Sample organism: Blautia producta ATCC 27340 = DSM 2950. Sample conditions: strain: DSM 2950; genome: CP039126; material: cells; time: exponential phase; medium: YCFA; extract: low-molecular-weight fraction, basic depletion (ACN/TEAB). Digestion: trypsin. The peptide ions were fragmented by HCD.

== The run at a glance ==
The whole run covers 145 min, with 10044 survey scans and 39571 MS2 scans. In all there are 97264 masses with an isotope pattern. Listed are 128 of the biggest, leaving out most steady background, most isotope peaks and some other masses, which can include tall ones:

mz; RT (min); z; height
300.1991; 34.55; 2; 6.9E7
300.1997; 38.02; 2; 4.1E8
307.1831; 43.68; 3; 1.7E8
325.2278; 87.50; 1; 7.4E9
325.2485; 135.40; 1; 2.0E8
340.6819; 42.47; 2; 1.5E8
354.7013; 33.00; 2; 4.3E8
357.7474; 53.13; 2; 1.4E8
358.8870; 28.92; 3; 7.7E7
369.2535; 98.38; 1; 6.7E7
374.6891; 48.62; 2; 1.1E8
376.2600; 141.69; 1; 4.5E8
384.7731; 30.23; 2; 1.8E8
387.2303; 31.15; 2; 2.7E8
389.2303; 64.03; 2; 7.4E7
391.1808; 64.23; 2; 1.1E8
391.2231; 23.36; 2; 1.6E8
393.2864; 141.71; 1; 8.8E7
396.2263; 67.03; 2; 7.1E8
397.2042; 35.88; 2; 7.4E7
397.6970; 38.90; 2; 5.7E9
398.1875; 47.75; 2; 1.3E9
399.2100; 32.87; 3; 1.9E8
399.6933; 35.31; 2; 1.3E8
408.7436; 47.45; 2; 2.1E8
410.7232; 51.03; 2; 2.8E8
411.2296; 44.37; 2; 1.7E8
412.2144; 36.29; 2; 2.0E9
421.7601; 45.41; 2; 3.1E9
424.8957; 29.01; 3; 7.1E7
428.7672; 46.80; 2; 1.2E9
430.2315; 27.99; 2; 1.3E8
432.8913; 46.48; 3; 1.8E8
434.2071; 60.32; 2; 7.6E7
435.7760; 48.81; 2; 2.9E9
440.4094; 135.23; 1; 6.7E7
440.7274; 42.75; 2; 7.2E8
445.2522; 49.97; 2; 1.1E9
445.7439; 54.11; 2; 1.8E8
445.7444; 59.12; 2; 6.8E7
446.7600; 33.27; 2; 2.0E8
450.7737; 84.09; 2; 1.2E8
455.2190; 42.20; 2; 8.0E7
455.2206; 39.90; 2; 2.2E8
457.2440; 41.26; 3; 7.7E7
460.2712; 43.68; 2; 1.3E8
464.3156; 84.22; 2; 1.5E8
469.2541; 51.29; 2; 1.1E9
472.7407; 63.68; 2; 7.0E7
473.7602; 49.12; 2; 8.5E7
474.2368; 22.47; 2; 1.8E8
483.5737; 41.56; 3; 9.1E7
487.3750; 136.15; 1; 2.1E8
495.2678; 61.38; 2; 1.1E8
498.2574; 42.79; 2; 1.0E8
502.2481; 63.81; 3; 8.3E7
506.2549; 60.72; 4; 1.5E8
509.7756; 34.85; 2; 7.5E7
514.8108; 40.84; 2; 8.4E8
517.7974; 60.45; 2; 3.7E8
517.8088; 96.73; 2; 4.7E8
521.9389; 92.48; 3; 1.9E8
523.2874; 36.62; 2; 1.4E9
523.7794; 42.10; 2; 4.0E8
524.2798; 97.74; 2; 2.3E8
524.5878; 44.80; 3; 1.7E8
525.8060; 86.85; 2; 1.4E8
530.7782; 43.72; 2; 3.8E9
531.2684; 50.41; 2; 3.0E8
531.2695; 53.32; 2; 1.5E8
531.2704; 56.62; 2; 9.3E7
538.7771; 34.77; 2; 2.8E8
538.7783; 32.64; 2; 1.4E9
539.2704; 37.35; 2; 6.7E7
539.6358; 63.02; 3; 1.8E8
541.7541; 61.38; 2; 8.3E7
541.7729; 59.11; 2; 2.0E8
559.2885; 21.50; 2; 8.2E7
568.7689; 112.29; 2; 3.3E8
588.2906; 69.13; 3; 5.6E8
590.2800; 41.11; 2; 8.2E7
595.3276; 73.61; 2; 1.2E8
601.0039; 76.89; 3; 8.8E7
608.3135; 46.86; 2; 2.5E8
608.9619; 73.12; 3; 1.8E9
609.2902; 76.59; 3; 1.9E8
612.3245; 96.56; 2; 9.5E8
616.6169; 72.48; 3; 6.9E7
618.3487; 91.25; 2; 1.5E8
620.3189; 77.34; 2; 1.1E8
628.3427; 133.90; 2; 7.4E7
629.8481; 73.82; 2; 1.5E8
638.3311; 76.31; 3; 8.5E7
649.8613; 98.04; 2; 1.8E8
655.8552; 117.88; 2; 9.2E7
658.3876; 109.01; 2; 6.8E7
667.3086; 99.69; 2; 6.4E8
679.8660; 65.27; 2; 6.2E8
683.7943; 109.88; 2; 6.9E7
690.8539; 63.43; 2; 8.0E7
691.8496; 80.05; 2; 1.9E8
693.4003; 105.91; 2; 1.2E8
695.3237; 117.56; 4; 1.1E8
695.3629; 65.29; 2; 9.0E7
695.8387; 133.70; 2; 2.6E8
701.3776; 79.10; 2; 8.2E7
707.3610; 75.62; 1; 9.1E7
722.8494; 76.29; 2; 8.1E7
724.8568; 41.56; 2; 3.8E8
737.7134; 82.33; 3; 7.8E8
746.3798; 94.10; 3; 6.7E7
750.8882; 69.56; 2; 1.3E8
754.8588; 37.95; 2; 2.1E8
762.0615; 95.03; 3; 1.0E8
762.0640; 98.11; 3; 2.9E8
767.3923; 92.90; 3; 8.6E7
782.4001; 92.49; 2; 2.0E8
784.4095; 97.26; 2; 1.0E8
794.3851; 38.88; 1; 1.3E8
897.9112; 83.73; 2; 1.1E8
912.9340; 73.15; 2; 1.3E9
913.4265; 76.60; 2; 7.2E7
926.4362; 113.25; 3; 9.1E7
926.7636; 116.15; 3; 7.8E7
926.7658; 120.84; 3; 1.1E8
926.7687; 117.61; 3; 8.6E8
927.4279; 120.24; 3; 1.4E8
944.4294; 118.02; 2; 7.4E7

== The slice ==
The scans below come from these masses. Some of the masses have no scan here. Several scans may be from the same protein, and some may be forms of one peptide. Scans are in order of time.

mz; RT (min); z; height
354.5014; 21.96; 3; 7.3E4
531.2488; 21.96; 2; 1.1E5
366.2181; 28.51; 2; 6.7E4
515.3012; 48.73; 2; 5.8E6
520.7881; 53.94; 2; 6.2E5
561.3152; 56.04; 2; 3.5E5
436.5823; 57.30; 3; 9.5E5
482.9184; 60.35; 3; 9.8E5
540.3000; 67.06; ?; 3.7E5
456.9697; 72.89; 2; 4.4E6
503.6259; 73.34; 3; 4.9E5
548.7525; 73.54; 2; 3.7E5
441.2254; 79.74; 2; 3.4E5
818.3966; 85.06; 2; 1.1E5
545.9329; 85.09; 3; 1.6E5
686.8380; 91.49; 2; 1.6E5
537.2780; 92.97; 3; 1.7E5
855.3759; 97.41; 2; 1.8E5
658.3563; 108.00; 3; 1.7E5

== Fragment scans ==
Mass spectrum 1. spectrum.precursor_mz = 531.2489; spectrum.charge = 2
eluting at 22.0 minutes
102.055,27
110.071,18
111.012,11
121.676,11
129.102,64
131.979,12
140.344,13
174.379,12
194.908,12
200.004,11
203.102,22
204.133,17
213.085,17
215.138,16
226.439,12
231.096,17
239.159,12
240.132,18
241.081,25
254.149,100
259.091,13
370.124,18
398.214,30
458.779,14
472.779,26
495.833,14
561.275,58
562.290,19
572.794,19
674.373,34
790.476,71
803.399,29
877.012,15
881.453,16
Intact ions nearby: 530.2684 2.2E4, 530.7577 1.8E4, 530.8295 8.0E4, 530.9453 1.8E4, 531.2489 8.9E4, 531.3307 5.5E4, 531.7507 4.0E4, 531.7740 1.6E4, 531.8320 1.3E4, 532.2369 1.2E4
Peptide: EEELYGHGK [95%]
Assignments: a1 at 102.055, H immonium at 110.071, y1-H2O at 129.102, y2 at 204.133, a2 at 231.096, b2-H2O at 241.081, b2 at 259.091, b3-H2O at 370.124, y4 at 398.214, y5 at 561.275, y7 at 803.399

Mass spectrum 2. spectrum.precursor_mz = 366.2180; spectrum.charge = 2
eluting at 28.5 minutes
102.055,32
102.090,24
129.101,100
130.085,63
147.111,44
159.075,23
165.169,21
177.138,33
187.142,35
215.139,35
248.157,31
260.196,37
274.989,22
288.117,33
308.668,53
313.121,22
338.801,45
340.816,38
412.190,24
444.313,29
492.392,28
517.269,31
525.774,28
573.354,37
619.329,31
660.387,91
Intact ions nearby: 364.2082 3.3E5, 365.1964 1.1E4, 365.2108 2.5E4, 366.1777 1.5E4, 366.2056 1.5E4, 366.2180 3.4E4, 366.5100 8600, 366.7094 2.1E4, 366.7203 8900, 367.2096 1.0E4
Peptide: ASEAILK [99%]
Assignments: E immonium at 102.055, y1-H2O at 129.101, y1-NH3 at 130.085, y1 at 147.111, b2 at 159.075, y2 at 260.196, b3 at 288.117, y4 at 444.313, y5 at 573.354, y6 at 660.387

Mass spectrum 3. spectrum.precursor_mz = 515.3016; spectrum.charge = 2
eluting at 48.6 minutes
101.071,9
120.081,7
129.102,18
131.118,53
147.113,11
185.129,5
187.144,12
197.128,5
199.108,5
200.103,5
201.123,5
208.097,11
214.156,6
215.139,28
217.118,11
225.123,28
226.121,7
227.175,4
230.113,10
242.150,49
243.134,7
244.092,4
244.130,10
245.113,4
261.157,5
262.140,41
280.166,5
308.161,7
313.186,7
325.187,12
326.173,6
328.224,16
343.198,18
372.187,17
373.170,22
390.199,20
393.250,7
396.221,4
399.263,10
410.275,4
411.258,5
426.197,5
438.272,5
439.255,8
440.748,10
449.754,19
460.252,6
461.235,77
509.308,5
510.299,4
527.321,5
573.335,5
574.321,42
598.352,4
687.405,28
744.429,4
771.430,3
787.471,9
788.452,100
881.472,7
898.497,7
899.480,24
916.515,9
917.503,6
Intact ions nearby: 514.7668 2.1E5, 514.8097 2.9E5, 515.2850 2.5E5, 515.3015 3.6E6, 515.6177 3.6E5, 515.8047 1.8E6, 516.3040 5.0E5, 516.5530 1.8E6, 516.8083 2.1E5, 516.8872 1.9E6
Peptide: TQLLLGDAAK [80%] or none of these [20%]
Assignments: Q immonium at 101.071, y1-H2O at 129.102, y1 at 147.113, y2-NH3 at 201.123, b2 at 230.113, int GDA at 244.092, b3-H2O at 325.187, b3-NH3 at 326.173, b3 at 343.198, b4-H2O at 438.272, b4-NH3 at 439.255, y5 at 461.235, y6 at 574.321, y7 at 687.405

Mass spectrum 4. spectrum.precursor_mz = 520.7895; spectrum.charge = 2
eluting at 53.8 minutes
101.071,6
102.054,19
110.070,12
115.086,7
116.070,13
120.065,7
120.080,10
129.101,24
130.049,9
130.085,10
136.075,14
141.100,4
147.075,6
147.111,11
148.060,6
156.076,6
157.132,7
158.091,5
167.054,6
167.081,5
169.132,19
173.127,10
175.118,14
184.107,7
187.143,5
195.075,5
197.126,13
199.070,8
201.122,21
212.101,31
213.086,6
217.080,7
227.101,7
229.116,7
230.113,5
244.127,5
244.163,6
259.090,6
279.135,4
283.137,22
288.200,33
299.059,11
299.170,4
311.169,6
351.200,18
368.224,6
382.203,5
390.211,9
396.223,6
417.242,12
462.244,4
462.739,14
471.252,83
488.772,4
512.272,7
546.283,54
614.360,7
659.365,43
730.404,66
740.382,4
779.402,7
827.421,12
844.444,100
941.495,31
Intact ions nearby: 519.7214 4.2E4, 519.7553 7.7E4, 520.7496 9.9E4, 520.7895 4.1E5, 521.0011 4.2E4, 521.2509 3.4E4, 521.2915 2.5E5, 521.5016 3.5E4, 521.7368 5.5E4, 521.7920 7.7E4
Peptide: VPNAIEEIR [99%]
Assignments: E immonium at 102.054, y1-NH3 at 158.091, a2 at 169.132, y1 at 175.118, int PN-CO at 184.107, b2 at 197.126, int PN at 212.101, int EE at 259.090, int PNA at 283.137, y2 at 288.200, int NAI at 299.170, b3 at 311.169, b4 at 382.203, int PNAI at 396.223, y3 at 417.242, y8-H2O(2+) at 462.244, y8-NH3(2+) at 462.739, y8(2+) at 471.252, precursor-NH3(2+) at 512.272, y4 at 546.283, y5 at 659.365, y6 at 730.404, y7-NH3 at 827.421, y7 at 844.444, y8 at 941.495

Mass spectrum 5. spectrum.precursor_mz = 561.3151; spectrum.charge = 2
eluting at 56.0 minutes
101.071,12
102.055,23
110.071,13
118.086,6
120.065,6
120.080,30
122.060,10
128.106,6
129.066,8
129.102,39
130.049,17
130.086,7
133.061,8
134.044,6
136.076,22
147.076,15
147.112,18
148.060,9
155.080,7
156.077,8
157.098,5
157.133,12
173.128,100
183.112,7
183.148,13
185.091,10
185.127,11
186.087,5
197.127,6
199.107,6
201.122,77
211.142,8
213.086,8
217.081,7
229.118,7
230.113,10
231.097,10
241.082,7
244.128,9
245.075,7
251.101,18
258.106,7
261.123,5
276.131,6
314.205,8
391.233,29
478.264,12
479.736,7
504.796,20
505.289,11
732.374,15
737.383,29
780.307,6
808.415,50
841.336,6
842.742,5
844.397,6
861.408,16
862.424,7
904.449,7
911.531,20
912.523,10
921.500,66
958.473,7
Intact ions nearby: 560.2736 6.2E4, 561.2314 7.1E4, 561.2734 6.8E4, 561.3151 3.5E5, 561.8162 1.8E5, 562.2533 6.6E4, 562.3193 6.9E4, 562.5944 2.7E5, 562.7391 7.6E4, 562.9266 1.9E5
Peptide: TVIASTASPFK [99%]
Assignments: F immonium at 120.080, y1-H2O at 129.102, y1-NH3 at 130.086, y1 at 147.112, int SP-CO at 157.098, int IA-CO at 157.133, a2 at 173.128, b2-H2O at 183.112, int SP at 185.091, int IA at 185.127, b2 at 201.122, b3 at 314.205, y3 at 391.233, y4 at 478.264, y7 at 737.383, y8 at 808.415, y9 at 921.500

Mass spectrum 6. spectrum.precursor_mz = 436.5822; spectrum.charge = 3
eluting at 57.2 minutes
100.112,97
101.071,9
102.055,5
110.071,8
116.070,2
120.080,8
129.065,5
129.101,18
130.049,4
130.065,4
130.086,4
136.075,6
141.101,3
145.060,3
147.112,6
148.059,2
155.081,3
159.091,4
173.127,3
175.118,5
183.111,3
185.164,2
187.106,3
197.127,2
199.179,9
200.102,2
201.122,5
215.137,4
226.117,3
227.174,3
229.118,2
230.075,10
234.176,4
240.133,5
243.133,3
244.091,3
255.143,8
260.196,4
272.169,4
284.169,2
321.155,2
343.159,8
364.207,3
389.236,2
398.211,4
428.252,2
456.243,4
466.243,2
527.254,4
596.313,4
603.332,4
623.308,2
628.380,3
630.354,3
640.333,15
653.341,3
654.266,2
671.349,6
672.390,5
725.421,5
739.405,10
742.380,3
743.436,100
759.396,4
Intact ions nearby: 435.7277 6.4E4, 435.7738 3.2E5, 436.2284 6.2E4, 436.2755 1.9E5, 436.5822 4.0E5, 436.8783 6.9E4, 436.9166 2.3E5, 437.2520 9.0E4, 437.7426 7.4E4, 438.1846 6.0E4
Peptide: LIDNIVLENHK [90%]
Assignments: E immonium at 102.055, H immonium at 110.071, y1-H2O at 129.101, y1-NH3 at 130.086, y1 at 147.112, a2 at 199.179, b2 at 227.174, y2 at 284.169, y3 at 398.211, b4 at 456.243, y4 at 527.254, y5-NH3 at 623.308, y5 at 640.333, y6 at 739.405

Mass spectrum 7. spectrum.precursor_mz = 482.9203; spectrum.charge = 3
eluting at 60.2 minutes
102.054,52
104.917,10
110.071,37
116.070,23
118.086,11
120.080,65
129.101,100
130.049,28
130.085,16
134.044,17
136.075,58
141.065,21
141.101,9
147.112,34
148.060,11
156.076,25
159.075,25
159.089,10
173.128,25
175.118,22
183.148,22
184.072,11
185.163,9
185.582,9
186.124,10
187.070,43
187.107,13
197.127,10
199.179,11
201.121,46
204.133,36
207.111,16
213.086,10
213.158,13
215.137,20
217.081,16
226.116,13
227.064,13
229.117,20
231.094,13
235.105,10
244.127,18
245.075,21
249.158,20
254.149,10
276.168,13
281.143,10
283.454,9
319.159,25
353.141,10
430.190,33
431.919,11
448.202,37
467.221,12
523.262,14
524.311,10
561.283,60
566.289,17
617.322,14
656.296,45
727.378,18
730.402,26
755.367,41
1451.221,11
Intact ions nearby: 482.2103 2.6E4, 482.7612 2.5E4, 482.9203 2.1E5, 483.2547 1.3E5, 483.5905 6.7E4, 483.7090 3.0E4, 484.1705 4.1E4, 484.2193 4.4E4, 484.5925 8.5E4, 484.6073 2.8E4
Peptide: EPFKGDVLIEDGK [90%]
Assignments: a1 at 102.054, F immonium at 120.080, y1-H2O at 129.101, y1-NH3 at 130.085, y1 at 147.112, y2-H2O at 186.124, y2-NH3 at 187.107, y2 at 204.133, y5(2+) at 281.143, y3 at 319.159, y4-H2O at 430.190, y4 at 448.202, y5 at 561.283, b6-H2O at 656.296, b7-H2O at 755.367

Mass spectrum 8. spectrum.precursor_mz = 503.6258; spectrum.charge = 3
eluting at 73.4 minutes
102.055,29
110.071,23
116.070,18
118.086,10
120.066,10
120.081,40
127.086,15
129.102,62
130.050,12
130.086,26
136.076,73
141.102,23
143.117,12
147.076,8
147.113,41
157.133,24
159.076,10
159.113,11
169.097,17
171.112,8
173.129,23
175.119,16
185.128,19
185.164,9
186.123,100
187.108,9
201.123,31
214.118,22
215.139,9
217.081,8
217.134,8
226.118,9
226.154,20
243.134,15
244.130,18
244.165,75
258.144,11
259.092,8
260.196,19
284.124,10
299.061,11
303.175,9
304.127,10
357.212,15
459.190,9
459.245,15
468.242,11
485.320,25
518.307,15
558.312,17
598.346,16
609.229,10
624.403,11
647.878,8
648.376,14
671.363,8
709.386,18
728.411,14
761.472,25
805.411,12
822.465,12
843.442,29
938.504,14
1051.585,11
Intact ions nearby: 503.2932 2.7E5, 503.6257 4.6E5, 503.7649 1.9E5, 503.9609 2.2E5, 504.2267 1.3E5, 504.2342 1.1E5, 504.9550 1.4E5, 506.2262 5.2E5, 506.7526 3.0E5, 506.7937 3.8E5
Peptide: NVVGTYLHGPLLPK selected as M+1 [90%]
Assignments: H immonium at 110.071, y1-H2O at 129.102, y1-NH3 at 130.086, Y immonium at 136.076, y1 at 147.113, a2 at 186.123, b2 at 214.118, y2-H2O at 226.154, y2 at 244.165, int VGT at 258.144, int VVGT at 357.212, y11(2+) at 598.346, y6 at 624.403, y12(2+) at 647.878, y12(2+) isotope at 648.376, y7 at 761.472

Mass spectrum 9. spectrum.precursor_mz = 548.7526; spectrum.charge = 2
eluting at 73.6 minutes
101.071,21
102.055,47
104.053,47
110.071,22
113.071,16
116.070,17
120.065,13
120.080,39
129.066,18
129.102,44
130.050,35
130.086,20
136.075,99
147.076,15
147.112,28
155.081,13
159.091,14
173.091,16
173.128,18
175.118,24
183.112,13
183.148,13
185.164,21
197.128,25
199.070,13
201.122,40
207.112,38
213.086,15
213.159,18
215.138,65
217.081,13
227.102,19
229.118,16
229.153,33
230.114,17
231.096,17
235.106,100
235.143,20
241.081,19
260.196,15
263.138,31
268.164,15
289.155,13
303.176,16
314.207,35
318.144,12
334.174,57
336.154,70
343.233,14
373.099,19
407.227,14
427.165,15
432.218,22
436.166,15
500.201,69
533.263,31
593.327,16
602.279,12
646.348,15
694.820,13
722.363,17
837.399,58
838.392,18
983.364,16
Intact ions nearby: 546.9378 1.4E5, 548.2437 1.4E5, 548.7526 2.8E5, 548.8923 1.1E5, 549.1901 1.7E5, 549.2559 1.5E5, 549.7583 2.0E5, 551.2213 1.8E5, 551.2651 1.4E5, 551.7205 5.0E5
Peptide: AGMDEFDALK [99%]
Assignments: a2 at 101.071, E immonium at 102.055, M immonium at 104.053, F immonium at 120.080, b2 at 129.066, y1-H2O at 129.102, y1-NH3 at 130.086, y1 at 147.112, y2 at 260.196, y3-NH3 at 314.207, y5 at 593.327, y6 at 722.363, y7 at 837.399

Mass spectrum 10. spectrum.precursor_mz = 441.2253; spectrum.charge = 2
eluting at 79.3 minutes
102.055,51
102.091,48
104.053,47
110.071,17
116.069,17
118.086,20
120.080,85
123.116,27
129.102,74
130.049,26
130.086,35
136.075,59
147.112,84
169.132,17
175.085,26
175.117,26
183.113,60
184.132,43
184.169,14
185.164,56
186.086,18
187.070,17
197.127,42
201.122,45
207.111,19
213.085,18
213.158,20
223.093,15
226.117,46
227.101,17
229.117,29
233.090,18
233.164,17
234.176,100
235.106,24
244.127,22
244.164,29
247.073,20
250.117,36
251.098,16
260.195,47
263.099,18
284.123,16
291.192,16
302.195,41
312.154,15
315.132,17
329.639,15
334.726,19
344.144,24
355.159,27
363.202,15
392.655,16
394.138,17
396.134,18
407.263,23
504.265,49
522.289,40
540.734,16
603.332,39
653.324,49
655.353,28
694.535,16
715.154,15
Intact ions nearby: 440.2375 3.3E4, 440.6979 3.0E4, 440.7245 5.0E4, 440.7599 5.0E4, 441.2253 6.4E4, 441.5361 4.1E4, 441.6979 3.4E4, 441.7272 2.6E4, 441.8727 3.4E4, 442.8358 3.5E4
Peptide: EVMDFLK [99%]
Assignments: a1 at 102.055, M immonium at 104.053, F immonium at 120.080, y1-H2O at 129.102, y1-NH3 at 130.086, y1 at 147.112, a2 at 201.122, b2 at 229.117, y2 at 260.195, int MDF at 394.138, y3 at 407.263, y4 at 522.289, y5 at 653.324

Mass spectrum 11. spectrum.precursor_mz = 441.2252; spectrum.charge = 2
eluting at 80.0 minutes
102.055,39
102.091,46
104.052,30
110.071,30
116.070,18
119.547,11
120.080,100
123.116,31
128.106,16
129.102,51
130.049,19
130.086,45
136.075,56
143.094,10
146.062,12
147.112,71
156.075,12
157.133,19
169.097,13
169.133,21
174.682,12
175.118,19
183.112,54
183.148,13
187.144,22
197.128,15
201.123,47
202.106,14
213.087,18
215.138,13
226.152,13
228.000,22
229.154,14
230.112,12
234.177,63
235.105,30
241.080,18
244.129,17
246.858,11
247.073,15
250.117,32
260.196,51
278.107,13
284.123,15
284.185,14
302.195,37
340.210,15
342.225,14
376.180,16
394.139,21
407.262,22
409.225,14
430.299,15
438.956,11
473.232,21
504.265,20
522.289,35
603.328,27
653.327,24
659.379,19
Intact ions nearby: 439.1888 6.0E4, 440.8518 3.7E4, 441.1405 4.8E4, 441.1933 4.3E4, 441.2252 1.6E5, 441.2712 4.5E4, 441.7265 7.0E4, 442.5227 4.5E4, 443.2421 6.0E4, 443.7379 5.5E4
The same precursor as scan 10. The peaks in common include that scan's y1, y2, y3, y4 and y5.
Peptide: EVMDFLK [98%]
Assignments: a1 at 102.055, M immonium at 104.052, F immonium at 120.080, y1-H2O at 129.102, y1-NH3 at 130.086, y1 at 147.112, a2 at 201.123, y2 at 260.196, int MDF at 394.139, y3 at 407.262, y4 at 522.289, y5 at 653.327

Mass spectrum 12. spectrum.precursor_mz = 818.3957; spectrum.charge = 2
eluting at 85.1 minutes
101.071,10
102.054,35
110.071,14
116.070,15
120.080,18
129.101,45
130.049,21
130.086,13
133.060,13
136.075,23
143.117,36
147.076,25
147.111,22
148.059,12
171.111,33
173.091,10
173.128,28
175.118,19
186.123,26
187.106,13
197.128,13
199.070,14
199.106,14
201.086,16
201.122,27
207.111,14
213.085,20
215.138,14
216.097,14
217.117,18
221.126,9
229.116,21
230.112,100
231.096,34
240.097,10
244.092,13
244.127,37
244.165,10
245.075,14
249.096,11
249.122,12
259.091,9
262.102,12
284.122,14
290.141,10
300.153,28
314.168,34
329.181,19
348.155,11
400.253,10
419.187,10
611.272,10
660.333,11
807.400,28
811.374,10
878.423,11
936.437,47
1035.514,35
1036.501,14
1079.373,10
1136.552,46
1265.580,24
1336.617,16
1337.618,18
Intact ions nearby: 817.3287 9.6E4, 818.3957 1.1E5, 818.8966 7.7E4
Peptide: GIEAETVEFQLEDR [99%]
Assignments: Q immonium at 101.071, E immonium at 102.054, F immonium at 120.080, a2 at 143.117, b2 at 171.111, y1 at 175.118, y2 at 290.141, b3 at 300.153, int IEA at 314.168, y3 at 419.187, y5 at 660.333, y6 at 807.400, b8-H2O at 811.374, y7 at 936.437, y8 at 1035.514, y9 at 1136.552, y10 at 1265.580, y11 at 1336.617, y11 isotope at 1337.618

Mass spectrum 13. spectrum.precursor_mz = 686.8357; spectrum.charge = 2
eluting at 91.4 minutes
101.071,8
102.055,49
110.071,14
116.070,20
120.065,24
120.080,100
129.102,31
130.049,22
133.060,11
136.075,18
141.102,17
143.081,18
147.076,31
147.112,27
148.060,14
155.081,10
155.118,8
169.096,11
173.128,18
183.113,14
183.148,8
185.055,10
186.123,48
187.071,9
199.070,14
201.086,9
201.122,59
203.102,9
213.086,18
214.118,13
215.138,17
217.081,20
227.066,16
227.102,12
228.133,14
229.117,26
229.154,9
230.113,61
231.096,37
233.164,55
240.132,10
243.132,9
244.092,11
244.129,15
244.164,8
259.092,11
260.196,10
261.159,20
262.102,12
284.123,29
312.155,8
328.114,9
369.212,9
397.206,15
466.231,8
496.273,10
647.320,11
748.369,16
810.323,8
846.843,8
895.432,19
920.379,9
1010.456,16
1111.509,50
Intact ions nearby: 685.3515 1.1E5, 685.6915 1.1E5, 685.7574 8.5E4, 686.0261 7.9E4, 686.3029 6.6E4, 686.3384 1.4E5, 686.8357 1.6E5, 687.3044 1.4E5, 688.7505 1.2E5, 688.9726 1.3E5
Peptide: FLTDFTEEELK selected as M+1 [99%]
Assignments: E immonium at 102.055, F immonium at 120.080, y1-H2O at 129.102, y1 at 147.112, a2 at 233.164, y2 at 260.196, b2 at 261.159, y5 at 647.320, y6 at 748.369, y7 at 895.432, y8 at 1010.456, y9 at 1111.509

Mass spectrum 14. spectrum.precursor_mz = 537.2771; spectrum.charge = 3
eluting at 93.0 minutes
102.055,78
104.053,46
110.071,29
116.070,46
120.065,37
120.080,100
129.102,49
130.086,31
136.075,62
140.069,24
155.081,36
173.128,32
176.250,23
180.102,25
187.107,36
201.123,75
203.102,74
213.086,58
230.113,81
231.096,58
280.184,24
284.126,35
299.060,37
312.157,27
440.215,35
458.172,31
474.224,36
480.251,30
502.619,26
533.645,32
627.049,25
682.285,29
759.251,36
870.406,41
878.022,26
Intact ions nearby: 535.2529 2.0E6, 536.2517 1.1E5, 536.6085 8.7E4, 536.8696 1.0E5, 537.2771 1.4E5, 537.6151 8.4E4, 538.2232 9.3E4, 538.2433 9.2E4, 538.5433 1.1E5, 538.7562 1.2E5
Peptide: no confident match

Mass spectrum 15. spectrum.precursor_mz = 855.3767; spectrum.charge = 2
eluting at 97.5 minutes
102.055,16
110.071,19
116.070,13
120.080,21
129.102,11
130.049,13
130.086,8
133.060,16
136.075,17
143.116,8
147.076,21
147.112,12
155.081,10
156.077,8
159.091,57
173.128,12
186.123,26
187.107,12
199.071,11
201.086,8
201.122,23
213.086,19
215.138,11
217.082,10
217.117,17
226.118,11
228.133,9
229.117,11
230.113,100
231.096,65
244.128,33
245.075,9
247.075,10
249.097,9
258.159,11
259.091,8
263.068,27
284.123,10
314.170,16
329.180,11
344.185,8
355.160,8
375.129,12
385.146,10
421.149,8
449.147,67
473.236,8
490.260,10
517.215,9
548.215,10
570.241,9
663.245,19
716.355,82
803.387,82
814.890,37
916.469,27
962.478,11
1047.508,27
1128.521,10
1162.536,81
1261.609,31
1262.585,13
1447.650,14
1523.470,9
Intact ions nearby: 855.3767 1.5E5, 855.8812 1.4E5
Peptide: M[+15.9949]DWVDMLSPEQQSK [98%]
Assignments: E immonium at 102.055, y1-H2O at 129.102, y1-NH3 at 130.086, y1 at 147.112, W immonium at 159.091, int LS-CO at 173.128, b2-CH4SO at 199.071, int LS at 201.122, y2-NH3 at 217.117, int DM at 247.075, b2 at 263.068, int PEQ at 355.160, b3-CH4SO at 385.146, a3 at 421.149, b3 at 449.147, y4-NH3 at 473.236, y4 at 490.260, b4 at 548.215, b5 at 663.245, y6 at 716.355, y7 at 803.387, y8 at 916.469, y9 at 1047.508, y10 at 1162.536, y11 at 1261.609

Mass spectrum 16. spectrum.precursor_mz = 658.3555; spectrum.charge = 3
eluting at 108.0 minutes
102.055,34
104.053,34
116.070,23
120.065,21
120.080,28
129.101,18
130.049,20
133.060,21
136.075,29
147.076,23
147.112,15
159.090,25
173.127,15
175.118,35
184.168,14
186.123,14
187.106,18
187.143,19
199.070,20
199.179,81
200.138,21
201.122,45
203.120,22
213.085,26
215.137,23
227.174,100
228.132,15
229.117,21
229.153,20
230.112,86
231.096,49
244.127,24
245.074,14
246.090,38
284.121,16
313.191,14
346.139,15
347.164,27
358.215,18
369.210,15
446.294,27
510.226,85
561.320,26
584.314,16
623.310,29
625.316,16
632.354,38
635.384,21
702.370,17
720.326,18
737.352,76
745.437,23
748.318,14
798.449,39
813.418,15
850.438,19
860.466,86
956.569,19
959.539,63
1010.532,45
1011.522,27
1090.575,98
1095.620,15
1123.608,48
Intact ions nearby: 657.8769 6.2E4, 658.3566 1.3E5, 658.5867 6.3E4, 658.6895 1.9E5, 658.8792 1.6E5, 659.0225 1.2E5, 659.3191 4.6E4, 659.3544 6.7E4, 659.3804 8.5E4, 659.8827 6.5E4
Peptide: ITIGHLYPDLLNLYGDR [99%]
Assignments: Y immonium at 136.075, y1 at 175.118, a2 at 187.143, b2 at 215.137, y3 at 347.164, y4 at 510.226, y5 at 623.310, b6 at 635.384, y6-NH3 at 720.326, y6 at 737.352, b7 at 798.449, y7 at 850.438, b9 at 1010.532, a10 at 1095.620, b10 at 1123.608

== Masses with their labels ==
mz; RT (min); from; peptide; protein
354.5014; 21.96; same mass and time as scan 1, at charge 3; EEELYGHGK; Cupin domain-containing protein (A0ABX6JGU0)
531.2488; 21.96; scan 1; EEELYGHGK; Cupin domain-containing protein (A0ABX6JGU0)
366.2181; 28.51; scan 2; ASEAILK; Threonine synthase (A0ABX6J4B1)
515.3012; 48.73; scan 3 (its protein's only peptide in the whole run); TQLLLGDAAK (uncertain); NlpC/P60 domain-containing protein (A0ABZ0U4Z7), if the peptide is right (rests on one peptide)
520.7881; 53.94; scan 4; VPNAIEEIR; Threonine synthase (A0ABX6J4B1)
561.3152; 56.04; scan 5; TVIASTASPFK; Threonine synthase (A0ABX6J4B1)
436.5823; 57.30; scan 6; LIDNIVLENHK; gatD
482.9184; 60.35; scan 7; EPFKGDVLIEDGK; Amidohydrolase (A0ABX6JDN5)
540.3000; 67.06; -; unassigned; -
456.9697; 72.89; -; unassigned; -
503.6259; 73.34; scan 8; NVVGTYLHGPLLPK selected as M+1; gatD
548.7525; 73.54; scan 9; AGMDEFDALK; Amidohydrolase (A0ABX6JDN5)
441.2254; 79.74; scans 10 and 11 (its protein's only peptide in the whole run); EVMDFLK; infB (rests on one peptide)
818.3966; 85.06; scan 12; GIEAETVEFQLEDR; gatD
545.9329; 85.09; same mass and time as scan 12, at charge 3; GIEAETVEFQLEDR; gatD
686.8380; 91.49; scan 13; FLTDFTEEELK selected as M+1; Threonine synthase (A0ABX6J4B1)
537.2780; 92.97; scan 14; unassigned; -
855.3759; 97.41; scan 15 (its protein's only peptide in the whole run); M[+15.9949]DWVDMLSPEQQSK; Uncharacterized protein (A0ABX6JEF7) (rests on one peptide)
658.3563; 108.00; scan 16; ITIGHLYPDLLNLYGDR; gatD

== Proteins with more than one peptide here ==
- Scans 2, 4, 5 and 13: 4 peptides of Threonine synthase (GXM18_05230, A0ABX6J4B1). These scans cover residues 17-23, 63-73, 419-429 and 462-470 of its 495 residues.
- Scans 6, 8, 12 and 16: 4 peptides of Lipid II isoglutaminyl synthase (glutamine-hydrolyzing) subunit GatD (gatD, A0ABX6J5M4). These scans cover residues 3-19, 33-46, 127-137 and 182-195 of its 240 residues.
- Scans 7 and 9: 2 peptides of Amidohydrolase (GXM18_16010, A0ABX6JDN5). These scans cover residues 16-28 and 320-329 of its 383 residues.